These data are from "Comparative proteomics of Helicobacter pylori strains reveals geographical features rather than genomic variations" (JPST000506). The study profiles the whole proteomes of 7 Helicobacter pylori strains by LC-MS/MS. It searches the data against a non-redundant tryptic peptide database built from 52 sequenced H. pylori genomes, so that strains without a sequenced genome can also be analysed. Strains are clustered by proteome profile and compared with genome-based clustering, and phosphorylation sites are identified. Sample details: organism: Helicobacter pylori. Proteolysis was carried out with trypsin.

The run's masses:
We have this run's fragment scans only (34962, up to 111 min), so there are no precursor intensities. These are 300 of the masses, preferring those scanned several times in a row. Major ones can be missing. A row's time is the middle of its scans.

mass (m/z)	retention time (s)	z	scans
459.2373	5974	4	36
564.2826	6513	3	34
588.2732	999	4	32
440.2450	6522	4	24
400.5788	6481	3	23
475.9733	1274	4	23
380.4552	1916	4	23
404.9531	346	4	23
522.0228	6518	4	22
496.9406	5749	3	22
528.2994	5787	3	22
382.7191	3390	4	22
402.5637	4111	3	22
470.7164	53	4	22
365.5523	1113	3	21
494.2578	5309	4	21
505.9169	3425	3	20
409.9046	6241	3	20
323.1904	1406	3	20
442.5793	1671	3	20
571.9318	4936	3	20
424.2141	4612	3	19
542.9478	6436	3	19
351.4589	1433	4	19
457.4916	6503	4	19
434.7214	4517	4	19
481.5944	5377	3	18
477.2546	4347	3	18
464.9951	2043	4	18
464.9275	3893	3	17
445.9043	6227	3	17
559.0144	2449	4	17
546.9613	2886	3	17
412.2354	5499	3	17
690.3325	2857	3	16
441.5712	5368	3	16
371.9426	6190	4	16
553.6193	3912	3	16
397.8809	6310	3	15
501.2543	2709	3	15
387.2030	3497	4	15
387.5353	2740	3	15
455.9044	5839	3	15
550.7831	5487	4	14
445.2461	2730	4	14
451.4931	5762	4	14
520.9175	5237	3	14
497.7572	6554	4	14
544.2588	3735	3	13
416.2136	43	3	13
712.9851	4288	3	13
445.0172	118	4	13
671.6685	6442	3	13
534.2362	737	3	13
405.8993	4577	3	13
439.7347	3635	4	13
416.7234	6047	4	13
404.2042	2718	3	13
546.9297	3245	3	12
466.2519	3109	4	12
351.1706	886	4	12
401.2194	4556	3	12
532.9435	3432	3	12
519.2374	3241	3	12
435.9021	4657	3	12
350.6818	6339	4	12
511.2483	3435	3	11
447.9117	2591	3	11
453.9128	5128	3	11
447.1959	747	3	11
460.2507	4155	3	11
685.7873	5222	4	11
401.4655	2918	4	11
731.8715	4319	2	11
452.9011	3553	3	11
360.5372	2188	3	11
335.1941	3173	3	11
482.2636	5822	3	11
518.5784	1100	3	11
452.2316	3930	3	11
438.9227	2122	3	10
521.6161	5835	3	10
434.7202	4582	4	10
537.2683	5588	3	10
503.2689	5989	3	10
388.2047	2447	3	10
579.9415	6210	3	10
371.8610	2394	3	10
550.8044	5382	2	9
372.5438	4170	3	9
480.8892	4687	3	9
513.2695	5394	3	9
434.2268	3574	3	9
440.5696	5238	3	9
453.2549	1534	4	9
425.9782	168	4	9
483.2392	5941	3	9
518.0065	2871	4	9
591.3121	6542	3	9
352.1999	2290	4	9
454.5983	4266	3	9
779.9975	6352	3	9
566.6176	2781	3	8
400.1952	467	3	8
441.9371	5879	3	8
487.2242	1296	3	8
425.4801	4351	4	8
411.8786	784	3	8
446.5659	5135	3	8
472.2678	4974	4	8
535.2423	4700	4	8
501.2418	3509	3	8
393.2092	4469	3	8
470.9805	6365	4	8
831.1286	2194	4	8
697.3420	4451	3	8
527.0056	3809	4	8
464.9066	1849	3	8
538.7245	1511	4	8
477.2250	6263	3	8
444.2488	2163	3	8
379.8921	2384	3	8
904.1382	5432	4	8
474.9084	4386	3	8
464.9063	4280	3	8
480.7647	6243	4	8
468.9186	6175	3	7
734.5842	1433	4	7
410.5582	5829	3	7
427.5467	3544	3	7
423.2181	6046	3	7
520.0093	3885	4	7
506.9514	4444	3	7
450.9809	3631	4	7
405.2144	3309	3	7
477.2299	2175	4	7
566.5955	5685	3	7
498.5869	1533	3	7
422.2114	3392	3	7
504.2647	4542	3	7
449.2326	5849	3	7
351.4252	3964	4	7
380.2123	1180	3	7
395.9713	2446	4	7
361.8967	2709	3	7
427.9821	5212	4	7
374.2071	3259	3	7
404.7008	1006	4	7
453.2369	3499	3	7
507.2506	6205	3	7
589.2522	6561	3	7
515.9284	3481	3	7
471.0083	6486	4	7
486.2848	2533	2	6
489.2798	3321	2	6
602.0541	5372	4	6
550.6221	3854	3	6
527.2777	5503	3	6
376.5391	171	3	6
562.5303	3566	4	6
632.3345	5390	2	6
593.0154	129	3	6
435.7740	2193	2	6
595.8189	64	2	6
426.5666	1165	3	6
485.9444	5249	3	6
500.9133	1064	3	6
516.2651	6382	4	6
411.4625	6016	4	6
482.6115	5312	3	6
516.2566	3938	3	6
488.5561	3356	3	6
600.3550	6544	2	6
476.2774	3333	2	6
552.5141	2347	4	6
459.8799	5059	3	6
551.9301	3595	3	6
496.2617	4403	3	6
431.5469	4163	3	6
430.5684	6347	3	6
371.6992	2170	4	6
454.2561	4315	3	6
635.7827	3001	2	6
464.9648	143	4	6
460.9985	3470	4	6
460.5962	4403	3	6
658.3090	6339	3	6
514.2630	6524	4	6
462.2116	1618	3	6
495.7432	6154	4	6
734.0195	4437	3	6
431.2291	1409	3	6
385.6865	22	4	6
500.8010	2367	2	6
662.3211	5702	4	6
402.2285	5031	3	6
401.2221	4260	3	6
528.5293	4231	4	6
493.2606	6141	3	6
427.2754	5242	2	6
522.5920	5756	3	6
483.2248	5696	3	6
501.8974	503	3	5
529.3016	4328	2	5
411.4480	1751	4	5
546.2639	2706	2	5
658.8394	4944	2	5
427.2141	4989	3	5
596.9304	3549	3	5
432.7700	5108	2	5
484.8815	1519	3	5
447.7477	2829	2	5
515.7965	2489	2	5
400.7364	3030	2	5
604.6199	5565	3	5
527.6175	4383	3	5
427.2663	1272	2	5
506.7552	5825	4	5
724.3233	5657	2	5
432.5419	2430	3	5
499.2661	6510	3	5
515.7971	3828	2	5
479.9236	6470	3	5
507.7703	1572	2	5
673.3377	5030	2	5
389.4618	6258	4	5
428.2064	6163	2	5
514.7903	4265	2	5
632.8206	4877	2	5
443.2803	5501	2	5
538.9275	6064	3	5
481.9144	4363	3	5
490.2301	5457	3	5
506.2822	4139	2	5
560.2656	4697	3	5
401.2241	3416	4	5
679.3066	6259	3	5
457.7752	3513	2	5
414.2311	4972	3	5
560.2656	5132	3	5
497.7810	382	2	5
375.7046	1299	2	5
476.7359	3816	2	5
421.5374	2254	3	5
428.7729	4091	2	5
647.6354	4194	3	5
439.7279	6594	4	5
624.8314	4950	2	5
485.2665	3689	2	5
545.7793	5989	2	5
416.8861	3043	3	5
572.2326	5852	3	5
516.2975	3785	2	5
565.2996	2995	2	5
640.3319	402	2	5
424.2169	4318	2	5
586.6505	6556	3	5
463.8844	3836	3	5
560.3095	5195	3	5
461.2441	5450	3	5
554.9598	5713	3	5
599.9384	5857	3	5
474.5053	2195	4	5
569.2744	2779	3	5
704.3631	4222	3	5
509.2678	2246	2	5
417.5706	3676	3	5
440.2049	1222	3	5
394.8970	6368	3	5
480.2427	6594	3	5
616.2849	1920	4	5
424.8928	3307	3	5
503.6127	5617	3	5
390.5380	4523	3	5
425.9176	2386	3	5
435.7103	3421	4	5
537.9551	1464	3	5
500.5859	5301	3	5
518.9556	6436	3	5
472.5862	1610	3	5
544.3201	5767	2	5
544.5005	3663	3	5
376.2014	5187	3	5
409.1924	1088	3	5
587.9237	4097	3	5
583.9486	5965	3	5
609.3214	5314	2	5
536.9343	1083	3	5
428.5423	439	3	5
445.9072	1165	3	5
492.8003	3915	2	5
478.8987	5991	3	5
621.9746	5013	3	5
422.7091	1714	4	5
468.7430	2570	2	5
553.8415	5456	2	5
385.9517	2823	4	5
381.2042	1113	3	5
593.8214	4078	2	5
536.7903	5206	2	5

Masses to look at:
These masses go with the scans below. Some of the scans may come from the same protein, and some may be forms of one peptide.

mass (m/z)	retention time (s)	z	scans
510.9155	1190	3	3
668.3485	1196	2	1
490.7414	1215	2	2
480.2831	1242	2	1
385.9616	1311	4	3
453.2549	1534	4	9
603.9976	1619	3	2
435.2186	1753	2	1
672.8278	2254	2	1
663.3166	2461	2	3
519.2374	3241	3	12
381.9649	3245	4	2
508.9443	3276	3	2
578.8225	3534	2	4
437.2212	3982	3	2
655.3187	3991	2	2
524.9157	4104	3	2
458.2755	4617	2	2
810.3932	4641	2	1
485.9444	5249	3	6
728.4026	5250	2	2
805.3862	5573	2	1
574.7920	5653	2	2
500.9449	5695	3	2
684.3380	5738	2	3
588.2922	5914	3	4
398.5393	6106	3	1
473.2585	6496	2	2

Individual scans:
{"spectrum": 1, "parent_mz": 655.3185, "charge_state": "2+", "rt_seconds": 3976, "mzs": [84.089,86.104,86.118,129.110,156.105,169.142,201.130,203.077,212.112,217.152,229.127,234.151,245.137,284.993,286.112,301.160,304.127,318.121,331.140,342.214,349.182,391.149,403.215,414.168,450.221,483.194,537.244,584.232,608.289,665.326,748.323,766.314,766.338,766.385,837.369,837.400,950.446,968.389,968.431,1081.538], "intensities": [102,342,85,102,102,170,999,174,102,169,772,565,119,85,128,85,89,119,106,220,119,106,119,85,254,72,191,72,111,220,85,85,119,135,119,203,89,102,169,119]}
Assignments:
450.221,y(4)
537.244,y(5)
608.289,y(6)
837.400,y(9)
968.431,y(10)
1081.538,y(11)
Match: DIIMATGASTDSK
Estimated probability: 90%
Protein: Purine nucleoside phosphorylase DeoD-type (deoD, P56463)

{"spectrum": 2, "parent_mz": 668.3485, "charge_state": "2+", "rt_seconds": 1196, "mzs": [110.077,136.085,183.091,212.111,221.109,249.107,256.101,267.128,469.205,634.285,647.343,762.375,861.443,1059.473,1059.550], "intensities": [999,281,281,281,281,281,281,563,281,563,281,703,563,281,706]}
Assignments:
647.343,y(5)
762.375,y(6)
861.443,y(7)
1059.550,y(9)
Match: IYPTVDENTRK
Estimated probability: 90%
Protein: Putative membrane fusion protein (hefB, O68961)

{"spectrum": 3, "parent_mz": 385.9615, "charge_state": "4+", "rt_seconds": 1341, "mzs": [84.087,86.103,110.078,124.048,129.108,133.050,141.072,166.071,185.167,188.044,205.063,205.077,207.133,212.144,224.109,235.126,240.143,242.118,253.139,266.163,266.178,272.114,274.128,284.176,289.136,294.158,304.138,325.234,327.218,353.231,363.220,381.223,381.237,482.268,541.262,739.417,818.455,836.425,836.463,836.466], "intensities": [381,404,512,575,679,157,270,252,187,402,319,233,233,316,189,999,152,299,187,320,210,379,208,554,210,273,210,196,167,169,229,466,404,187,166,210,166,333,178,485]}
Assignments:
284.176,y(2)
381.223,y(3)
482.268,y(4)
739.417,y(7)
836.463,y(8)
205.063,b(2)
304.138,b(3)
266.163,y(2)-H2O
818.455,y(8)-H2O
Match: GM[Oxidation]VLC[Carbamidomethyl]KPGSITPHK
Estimated probability: 99%
Protein: Elongation factor Tu (tuf, P56003)

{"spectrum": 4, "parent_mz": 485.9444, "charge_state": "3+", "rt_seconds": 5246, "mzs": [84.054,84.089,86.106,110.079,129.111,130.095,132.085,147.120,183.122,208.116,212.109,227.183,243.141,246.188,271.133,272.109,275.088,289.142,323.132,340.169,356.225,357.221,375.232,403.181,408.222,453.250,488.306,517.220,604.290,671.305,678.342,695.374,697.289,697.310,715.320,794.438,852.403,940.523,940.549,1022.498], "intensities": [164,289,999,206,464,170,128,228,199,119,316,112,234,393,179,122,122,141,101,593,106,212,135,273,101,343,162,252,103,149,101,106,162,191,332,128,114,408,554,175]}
Assignments:
488.306,y(4)
940.549,y(8)
356.225,y(6)-H2O++
Match: LNC[Carbamidomethyl]KPNQLLEVK
Estimated probability: 60%
Protein: a variant or close relative of Uncharacterized protein (AM496_04495, A0ABD4B5Y1), if the peptide is right

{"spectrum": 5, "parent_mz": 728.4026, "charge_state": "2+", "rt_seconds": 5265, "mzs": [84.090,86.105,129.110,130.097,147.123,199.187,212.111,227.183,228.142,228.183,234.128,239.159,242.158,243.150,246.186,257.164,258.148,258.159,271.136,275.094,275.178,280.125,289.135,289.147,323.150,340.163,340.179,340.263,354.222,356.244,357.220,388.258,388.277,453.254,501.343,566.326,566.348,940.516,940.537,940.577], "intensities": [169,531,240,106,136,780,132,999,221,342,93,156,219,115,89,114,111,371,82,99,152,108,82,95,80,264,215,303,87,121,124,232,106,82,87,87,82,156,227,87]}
Assignments:
246.186,y(2)
940.537,y(8)
357.220,y(3)-H2O
Match: LNC[Carbamidomethyl]KPNQLLEVK
Estimated probability: 60%
Protein: a variant or close relative of Uncharacterized protein (AM496_04495, A0ABD4B5Y1), if the peptide is right

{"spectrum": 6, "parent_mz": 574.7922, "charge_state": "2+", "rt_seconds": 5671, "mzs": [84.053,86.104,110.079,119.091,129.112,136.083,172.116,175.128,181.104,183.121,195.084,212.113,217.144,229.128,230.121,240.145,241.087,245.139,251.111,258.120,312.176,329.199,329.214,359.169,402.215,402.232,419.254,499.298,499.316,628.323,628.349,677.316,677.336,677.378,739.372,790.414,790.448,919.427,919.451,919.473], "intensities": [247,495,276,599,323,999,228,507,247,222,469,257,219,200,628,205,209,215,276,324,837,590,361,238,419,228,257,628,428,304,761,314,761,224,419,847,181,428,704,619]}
Assignments:
677.336,y(6)
790.414,y(7)
919.473,y(8)
402.215,y(3)-NH3
129.112,imm R
Match: TQELGSNPFR
Estimated probability: 90%
Protein: Putative Outer membrane protein (A0A6F8ERU4)

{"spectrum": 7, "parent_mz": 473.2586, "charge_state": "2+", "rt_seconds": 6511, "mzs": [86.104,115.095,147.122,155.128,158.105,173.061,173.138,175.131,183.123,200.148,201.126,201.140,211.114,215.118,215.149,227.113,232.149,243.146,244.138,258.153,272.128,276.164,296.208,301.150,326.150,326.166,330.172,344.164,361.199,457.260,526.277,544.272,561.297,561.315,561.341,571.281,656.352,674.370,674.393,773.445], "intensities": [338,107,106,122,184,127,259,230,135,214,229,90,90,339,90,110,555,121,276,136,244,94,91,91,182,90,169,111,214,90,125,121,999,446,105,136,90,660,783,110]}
Assignments:
561.297,y(5)
674.393,y(6)
773.445,y(7)
272.128,b(3)
544.272,y(5)-NH3
Match: DGVLSLEGR
Estimated probability: 90%
Protein: Motility protein A (motA, P65410)

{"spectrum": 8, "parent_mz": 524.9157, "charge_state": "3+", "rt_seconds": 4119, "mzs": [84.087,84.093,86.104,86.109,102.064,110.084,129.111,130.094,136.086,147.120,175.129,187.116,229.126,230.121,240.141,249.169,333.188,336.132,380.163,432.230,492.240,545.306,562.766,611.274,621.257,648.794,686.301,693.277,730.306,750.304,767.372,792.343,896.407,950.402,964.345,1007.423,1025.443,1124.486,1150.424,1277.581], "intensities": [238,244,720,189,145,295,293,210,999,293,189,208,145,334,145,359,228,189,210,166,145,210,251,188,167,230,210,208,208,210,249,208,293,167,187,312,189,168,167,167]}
Assignments:
611.274,y(5)
767.372,y(6)
896.407,y(7)
1025.443,y(8)
562.766,y(9)++
648.794,y(11)++
730.306,y(12)++
1007.423,y(8)-H2O
Match: IYGDVEERYDGEK
Estimated probability: 99%
Protein: histidine kinase (F7218_05885, A0A7K1P1L9)

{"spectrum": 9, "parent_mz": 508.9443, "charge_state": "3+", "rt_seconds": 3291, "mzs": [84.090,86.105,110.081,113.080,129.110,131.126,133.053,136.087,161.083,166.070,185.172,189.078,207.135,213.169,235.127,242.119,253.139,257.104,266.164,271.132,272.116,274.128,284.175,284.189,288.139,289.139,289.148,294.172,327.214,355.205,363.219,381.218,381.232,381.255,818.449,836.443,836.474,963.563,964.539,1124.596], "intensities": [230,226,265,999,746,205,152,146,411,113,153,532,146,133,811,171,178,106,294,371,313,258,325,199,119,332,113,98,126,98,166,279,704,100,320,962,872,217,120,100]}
Compared with scan 3, this peptide measures about 16.01 Da lighter. The peaks in common include scan 3's y(2), y(3) and y(8). Shifted by that mass: scan 3's b(3) to 288.139.
Assignments:
284.175,y(2)
381.218,y(3)
836.474,y(8)
964.539,y(9)
1124.596,y(10)
288.139,b(3)
266.164,y(2)-H2O
818.449,y(8)-H2O
Match: GMVLC[Carbamidomethyl]KPGSITPHK
Estimated probability: 90%
Protein: Elongation factor Tu (tuf, P56003)

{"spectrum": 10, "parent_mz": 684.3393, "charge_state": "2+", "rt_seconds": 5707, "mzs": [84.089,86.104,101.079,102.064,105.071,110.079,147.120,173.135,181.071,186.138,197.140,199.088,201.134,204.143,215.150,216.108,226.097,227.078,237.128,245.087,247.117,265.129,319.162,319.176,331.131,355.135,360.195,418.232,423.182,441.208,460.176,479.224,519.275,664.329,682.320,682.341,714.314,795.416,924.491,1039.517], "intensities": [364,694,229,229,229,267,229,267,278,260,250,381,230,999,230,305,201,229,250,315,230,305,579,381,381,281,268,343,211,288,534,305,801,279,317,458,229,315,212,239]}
Assignments:
319.162,y(3)
418.232,y(4)
519.275,y(5)
682.341,y(6)
795.416,y(7)
664.329,y(6)-H2O
Match: ISQDEIYTVDGK
Estimated probability: 90%
Protein: histidine kinase (F7218_05885, A0A7K1P1L9)

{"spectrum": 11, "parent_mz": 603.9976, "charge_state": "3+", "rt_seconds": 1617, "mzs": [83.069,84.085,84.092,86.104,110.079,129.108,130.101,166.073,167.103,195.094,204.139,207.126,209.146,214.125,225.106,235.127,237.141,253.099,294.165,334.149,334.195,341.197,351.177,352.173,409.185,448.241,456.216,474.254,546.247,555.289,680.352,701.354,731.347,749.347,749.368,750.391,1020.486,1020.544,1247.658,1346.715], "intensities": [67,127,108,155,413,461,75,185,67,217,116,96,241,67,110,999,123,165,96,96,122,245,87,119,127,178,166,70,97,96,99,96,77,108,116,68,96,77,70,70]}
Assignments:
341.197,y(3)
456.216,y(4)
555.289,y(5)
749.368,y(7)
1247.658,y(12)
1346.715,y(13)
731.347,y(7)-H2O
Match: TKPHVNIGTIGHVDHGK
Estimated probability: 90%
Protein: Elongation factor Tu (tuf, P56003)

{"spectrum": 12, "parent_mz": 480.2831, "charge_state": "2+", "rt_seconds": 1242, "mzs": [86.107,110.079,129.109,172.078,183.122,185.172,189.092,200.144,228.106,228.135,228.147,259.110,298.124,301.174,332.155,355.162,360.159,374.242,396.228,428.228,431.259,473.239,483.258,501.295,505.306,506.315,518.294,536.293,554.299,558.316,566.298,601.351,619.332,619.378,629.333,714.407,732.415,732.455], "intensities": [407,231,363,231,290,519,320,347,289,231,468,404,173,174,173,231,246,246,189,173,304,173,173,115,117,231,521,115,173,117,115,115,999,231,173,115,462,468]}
Assignments:
374.242,y(3)
431.259,y(4)
518.294,y(5)
619.332,y(6)
732.415,y(7)
228.135,b(3)
301.174,y(6)-H2O++
714.407,y(7)-H2O
Match: GAVITSGNIK
Estimated probability: 99%
Protein: Outer membrane protein (HGK51_05195, A0ABD7CDV8)

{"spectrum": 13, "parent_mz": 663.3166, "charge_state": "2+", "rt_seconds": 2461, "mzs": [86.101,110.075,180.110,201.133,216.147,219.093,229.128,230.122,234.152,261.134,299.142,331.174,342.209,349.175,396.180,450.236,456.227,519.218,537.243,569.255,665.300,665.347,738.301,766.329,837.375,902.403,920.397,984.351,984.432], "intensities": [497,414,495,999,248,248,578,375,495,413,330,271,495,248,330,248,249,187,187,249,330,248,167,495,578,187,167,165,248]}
Assignments:
349.175,y(3)
537.243,y(5)
665.300,y(7)
984.432,y(10)
342.209,b(3)
Match: DIIM[Oxidation]ATGASTDSK
Estimated probability: 90%
Protein: Purine nucleoside phosphorylase DeoD-type (deoD, P56463)

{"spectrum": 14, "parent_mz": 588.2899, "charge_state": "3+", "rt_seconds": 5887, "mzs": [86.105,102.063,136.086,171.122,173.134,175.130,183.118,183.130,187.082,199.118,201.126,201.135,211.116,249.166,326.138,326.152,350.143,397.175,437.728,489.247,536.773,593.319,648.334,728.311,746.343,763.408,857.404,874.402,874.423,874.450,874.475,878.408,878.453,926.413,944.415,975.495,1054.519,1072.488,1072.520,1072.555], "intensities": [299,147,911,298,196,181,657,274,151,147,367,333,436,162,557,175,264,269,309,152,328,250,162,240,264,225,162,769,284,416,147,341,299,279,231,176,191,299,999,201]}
Assignments:
648.334,y(5)
874.423,y(7)
1072.520,y(9)
536.773,y(9)++
593.319,y(10)++
857.404,y(7)-NH3
1054.519,y(9)-H2O
326.138,b(3)-H2O
397.175,b(4)-H2O
201.126,a(2)
Match: EVDAYIPTPERDTEK
Estimated probability: 85%
Protein: Elongation factor Tu (tuf, P56003)

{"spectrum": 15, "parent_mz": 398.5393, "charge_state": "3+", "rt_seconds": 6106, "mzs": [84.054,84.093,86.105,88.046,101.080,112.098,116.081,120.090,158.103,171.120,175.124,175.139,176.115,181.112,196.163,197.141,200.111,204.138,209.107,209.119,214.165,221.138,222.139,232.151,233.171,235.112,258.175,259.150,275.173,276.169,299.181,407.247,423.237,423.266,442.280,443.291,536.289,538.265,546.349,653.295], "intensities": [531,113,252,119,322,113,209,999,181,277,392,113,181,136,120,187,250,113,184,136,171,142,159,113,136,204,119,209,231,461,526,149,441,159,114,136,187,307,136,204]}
Assignments:
276.169,y(2)
423.237,y(3)
538.265,y(4)
653.295,y(5)
Match: VAQIEDDFTR
Estimated probability: 90%
Protein: Motility protein A (motA, P65410)

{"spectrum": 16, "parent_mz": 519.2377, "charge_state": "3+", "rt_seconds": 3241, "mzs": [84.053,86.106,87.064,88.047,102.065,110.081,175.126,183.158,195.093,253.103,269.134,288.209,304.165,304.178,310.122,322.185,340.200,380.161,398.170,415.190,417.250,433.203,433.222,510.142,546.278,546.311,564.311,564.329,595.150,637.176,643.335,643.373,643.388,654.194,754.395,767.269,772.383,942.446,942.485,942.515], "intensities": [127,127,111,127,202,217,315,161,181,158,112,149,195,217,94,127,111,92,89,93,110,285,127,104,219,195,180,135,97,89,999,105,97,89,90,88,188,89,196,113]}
Assignments:
304.165,y(2)
433.203,y(3)
546.278,y(4)
643.335,y(5)
772.383,y(6)
942.485,y(8)
415.190,y(3)-H2O
654.194,b(6)-NH3
767.269,b(7)-NH3
Match: NSC[Carbamidomethyl]DHGIEPLEER
Estimated probability: 99%
Protein: histidine kinase (F7218_05885, A0A7K1P1L9)

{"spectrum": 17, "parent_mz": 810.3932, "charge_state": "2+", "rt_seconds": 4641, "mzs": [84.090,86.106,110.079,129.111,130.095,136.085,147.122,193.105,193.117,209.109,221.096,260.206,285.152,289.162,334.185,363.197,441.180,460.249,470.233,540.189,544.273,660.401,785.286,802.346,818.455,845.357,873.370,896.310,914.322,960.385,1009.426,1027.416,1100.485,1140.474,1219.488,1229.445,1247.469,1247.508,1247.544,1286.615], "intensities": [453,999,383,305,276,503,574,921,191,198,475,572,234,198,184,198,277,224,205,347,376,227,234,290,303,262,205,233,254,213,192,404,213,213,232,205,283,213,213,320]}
Assignments:
660.401,y(6)
818.455,y(8)
1286.615,y(12)
802.346,b(7)
873.370,b(8)
960.385,b(9)
1247.508,b(12)
Match: GYLGNC[Carbamidomethyl]HASGTEIIK
Estimated probability: 90%
Protein: Phosphopentomutase (deoB, A0A7K1P0U7)

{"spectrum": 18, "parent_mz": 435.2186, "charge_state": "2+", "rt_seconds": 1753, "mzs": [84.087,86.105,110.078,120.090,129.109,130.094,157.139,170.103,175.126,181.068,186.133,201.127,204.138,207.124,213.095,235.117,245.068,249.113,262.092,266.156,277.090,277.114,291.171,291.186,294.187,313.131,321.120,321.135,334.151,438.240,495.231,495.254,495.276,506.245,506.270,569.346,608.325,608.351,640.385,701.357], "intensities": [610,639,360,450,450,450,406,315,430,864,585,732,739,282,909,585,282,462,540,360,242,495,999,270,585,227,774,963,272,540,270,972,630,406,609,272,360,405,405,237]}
Assignments:
204.138,y(2)
291.171,y(3)
438.240,y(4)
608.351,y(6)
262.092,b(2)
Match: NM[Oxidation]LGFSGK
Estimated probability: 99%
Protein: Purine nucleoside phosphorylase DeoD-type (deoD, P56463)

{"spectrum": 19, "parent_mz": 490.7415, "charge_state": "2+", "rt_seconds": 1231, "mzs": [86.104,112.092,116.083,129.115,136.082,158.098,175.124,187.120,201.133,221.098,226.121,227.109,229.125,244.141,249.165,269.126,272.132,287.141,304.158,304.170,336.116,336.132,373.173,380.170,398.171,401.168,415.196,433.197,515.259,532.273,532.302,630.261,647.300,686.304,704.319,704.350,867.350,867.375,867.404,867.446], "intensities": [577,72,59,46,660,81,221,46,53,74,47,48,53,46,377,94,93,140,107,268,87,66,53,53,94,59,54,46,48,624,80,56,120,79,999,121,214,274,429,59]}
Assignments:
304.158,y(2)
433.197,y(3)
532.273,y(4)
647.300,y(5)
704.319,y(6)
867.375,y(7)
415.196,y(3)-H2O
630.261,y(5)-NH3
686.304,y(6)-H2O
336.116,internal-YGD
Match: IYGDVEER
Estimated probability: 99%
Protein: histidine kinase (F7218_05885, A0A7K1P1L9)

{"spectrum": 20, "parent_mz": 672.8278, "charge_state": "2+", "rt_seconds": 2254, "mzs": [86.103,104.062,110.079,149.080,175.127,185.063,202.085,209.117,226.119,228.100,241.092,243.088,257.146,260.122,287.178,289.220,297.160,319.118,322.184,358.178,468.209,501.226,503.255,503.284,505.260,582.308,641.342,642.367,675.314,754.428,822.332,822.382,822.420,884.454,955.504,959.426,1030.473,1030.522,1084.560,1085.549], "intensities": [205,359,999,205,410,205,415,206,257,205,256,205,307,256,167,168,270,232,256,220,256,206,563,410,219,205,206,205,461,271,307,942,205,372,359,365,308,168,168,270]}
Assignments:
503.255,y(4)
675.314,y(6)
822.382,y(7)
959.426,y(8)
1030.473,y(9)
202.085,b(2)
358.178,y(3)-NH3
297.160,b(3)-H2O
505.260,b(5)-H2O
287.178,a(3)
Match: NSIAHFGDQAER
Estimated probability: 99%
Protein: Putative Outer membrane protein (A0A6F8ERU4)

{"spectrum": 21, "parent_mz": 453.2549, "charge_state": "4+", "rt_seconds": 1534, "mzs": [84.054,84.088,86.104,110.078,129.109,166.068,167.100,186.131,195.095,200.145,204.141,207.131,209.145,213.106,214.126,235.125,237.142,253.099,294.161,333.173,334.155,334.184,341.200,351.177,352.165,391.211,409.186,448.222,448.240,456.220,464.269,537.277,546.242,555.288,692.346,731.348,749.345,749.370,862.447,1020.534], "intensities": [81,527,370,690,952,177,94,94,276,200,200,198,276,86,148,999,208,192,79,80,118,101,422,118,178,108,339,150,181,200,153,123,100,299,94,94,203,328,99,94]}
Same neutral mass as scan 11, in a different charge state. The peaks in common include scan 11's y(4), y(5) and y(7).
Assignments:
456.220,y(4)
555.288,y(5)
692.346,y(6)
749.370,y(7)
862.447,y(8)
1020.534,y(10)
464.269,b(4)
537.277,y(5)-H2O
731.348,y(7)-H2O
Match: TKPHVNIGTIGHVDHGK
Estimated probability: 90%
Protein: Elongation factor Tu (tuf, P56003)

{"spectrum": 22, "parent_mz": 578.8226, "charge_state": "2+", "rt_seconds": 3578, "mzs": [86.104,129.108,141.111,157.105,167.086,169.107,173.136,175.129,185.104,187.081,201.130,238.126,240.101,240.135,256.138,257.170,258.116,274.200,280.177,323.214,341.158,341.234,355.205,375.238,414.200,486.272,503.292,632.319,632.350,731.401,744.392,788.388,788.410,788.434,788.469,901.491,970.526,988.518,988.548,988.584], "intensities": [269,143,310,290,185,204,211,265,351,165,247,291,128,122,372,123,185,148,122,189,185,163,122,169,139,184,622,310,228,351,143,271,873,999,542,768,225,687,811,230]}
Assignments:
375.238,y(3)
503.292,y(4)
632.350,y(5)
731.401,y(6)
788.434,y(7)
988.548,y(9)
486.272,y(4)-NH3
970.526,y(9)-H2O
414.200,internal-GVEQ
Match: APSIGVEQTVR
Estimated probability: 99%
Protein: histidine kinase (F7218_05885, A0A7K1P1L9)

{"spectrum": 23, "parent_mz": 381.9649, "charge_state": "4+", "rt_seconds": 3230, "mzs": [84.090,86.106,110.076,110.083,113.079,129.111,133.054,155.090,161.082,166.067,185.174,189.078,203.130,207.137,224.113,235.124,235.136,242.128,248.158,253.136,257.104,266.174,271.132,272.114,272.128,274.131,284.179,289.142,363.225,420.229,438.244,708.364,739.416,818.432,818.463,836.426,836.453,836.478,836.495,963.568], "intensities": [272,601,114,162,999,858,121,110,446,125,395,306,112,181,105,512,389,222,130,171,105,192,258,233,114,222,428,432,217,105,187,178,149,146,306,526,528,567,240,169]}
Assignments:
739.416,y(7)
836.453,y(8)
818.463,y(8)-H2O
Match: GMVLC[Carbamidomethyl]KPGSITPHK
Estimated probability: 60%
Protein: Elongation factor Tu (tuf, P56003), if the peptide is right

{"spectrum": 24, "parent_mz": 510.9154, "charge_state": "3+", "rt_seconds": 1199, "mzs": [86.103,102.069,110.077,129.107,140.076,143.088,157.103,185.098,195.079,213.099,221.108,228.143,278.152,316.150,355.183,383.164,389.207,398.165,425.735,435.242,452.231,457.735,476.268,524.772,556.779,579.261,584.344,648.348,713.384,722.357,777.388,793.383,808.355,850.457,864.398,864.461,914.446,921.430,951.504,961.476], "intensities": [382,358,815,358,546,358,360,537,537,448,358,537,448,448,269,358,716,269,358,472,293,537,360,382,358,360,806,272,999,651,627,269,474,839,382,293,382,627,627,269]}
Assignments:
435.242,y(3)
648.348,y(5)
777.388,y(6)
389.207,y(6)++
914.446,y(7)
457.735,y(7)++
556.779,y(9)++
850.457,y(7)-CH4SO
951.504,y(8)-CH4SO
Match: ETSTPTHENVLM[Oxidation]R
Estimated probability: 90%
Protein: Magnesium transport protein CorA (corA, A0A1A9H9K1)

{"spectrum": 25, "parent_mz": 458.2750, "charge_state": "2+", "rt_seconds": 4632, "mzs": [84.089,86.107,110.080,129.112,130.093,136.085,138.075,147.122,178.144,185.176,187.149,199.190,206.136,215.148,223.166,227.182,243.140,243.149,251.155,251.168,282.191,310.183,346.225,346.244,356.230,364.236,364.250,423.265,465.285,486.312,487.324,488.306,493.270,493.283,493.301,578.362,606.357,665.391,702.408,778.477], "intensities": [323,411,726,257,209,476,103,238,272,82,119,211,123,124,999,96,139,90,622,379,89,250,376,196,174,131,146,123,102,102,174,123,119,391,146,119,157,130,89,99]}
Assignments:
310.183,y(2)
423.265,y(3)
665.391,y(5)
778.477,y(6)
251.155,b(2)
364.236,b(3)
493.283,b(4)
606.357,b(5)
346.225,b(3)-H2O
465.285,a(4)
Match: HLIELYK
Estimated probability: 98%
Protein: Glucose-6-phosphate isomerase (pgi, O25781)

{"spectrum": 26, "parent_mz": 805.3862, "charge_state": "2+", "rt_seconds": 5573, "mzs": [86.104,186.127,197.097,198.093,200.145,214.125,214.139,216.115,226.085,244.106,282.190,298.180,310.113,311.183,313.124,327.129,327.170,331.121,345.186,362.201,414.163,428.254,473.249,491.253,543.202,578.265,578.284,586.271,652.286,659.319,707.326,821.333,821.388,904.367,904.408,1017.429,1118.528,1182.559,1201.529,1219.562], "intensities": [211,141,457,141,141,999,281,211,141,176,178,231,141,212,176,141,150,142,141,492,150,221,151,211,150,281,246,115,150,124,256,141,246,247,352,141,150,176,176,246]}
Assignments:
362.201,y(3)
491.253,y(4)
578.284,y(5)
707.326,y(6)
428.254,b(4)
904.408,y(8)-CH4SO
197.097,b(2)-NH3
186.127,a(2)
Match: VNITTLM[Oxidation]NESENTK
Estimated probability: 90%
Protein: histidine kinase (F7218_05885, A0A7K1P1L9)

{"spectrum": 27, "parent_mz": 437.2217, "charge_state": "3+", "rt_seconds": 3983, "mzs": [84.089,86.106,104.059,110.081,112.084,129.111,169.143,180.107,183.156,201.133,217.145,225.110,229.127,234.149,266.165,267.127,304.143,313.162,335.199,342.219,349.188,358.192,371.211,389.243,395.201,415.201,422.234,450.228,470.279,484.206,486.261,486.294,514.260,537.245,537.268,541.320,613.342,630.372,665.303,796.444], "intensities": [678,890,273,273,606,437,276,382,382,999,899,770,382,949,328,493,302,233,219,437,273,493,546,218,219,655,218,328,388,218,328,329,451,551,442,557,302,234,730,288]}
Assignments:
234.149,y(2)
537.245,y(5)
665.303,y(7)
Match: DIIMATGASTDSK
Estimated probability: 90%
Protein: Purine nucleoside phosphorylase DeoD-type (deoD, P56463)

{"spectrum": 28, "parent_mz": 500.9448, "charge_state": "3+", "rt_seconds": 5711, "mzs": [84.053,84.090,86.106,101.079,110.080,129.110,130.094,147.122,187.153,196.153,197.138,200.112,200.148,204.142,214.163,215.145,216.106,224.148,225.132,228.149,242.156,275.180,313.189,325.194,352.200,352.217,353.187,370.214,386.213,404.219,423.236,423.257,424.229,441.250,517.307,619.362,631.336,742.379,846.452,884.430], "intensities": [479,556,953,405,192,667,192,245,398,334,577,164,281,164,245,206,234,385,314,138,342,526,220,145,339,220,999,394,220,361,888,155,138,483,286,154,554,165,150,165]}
Assignments:
404.219,y(4)
517.307,y(5)
846.452,y(8)
242.156,b(2)
370.214,b(3)
441.250,b(4)
386.213,y(4)-H2O
742.379,y(7)-NH3
352.200,b(3)-H2O
353.187,b(3)-NH3
423.236,b(4)-H2O
424.229,b(4)-NH3
313.189,internal-LQA
Match: QLQAITSQNLEGAK
Estimated probability: 90%
Protein: histidine kinase (F7218_05885, A0A7K1P1L9)

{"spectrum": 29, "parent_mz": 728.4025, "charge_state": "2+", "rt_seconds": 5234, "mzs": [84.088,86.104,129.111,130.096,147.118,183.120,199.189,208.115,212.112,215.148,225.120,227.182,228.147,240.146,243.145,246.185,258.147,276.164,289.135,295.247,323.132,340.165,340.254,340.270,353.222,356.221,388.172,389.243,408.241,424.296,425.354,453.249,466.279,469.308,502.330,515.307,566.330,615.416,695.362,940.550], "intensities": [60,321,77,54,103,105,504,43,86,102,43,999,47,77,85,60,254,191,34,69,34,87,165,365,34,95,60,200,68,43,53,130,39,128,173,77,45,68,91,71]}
Assignments:
246.185,y(2)
940.550,y(8)
388.172,b(3)
356.221,y(6)-H2O++
Match: LNC[Carbamidomethyl]KPNQLLEVK
Estimated probability: 90%
Protein: a variant or close relative of Uncharacterized protein (AM496_04495, A0ABD4B5Y1)

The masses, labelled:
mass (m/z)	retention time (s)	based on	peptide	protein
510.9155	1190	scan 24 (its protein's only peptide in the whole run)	ETSTPTHENVLM[Oxidation]R	corA (rests on one peptide)
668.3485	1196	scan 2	IYPTVDENTRK	hefB
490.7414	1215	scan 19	IYGDVEER	histidine kinase (A0A7K1P1L9)
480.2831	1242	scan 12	GAVITSGNIK	Outer membrane protein (A0ABD7CDV8)
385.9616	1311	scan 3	GM[Oxidation]VLC[Carbamidomethyl]KPGSITPHK	tuf
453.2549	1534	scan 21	TKPHVNIGTIGHVDHGK	tuf
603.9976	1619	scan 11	TKPHVNIGTIGHVDHGK	tuf
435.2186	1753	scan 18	NM[Oxidation]LGFSGK	deoD
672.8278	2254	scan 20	NSIAHFGDQAER	Putative Outer membrane protein (A0A6F8ERU4)
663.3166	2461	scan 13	DIIM[Oxidation]ATGASTDSK	deoD
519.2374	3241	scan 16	NSC[Carbamidomethyl]DHGIEPLEER	histidine kinase (A0A7K1P1L9)
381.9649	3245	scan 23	GMVLC[Carbamidomethyl]KPGSITPHK (uncertain)	tuf, if the peptide is right
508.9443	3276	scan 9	GMVLC[Carbamidomethyl]KPGSITPHK	tuf
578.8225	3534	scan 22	APSIGVEQTVR	histidine kinase (A0A7K1P1L9)
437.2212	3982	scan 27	DIIMATGASTDSK	deoD
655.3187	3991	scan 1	DIIMATGASTDSK	deoD
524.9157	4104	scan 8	IYGDVEERYDGEK	histidine kinase (A0A7K1P1L9)
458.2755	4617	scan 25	HLIELYK	pgi
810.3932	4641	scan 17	GYLGNC[Carbamidomethyl]HASGTEIIK	deoB
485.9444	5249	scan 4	LNC[Carbamidomethyl]KPNQLLEVK (uncertain)	a variant or close relative of Uncharacterized protein (A0ABD4B5Y1), if the peptide is right
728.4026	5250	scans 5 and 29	LNC[Carbamidomethyl]KPNQLLEVK	a variant or close relative of Uncharacterized protein (A0ABD4B5Y1)
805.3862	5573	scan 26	VNITTLM[Oxidation]NESENTK	histidine kinase (A0A7K1P1L9)
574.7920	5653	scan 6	TQELGSNPFR	Putative Outer membrane protein (A0A6F8ERU4)
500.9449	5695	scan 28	QLQAITSQNLEGAK	histidine kinase (A0A7K1P1L9)
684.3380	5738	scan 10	ISQDEIYTVDGK	histidine kinase (A0A7K1P1L9)
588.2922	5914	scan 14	EVDAYIPTPERDTEK	tuf
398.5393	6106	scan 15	VAQIEDDFTR	motA
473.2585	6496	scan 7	DGVLSLEGR	motA

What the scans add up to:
- Scans 1, 13, 18 and 27: 2 peptides of Purine nucleoside phosphorylase DeoD-type (deoD, P56463). These scans cover residues 44-51 and 102-114 of its 233 residues.
- Scans 3, 9, 11, 14 and 21: 3 peptides of Elongation factor Tu (tuf, P56003). These scans cover residues 9-25, 200-214 and 295-308 of its 399 residues. Scan 23 may belong here too.
- Scans 6 and 20: 2 peptides of Putative Outer membrane protein (A0A6F8ERU4). These scans cover residues 401-412 and 487-496 of its 684 residues.
- Scans 7 and 15: 2 peptides of Motility protein A (motA, P65410). These scans cover residues 91-109 of its 257 residues.
- Scans 8, 10, 16, 19, 22, 26 and 28: 7 peptides of histidine kinase (F7218_05885, A0A7K1P1L9). These scans cover residues 125-138, 262-272, 298-310, 392-404, 552-563 and 663-676 of its 810 residues.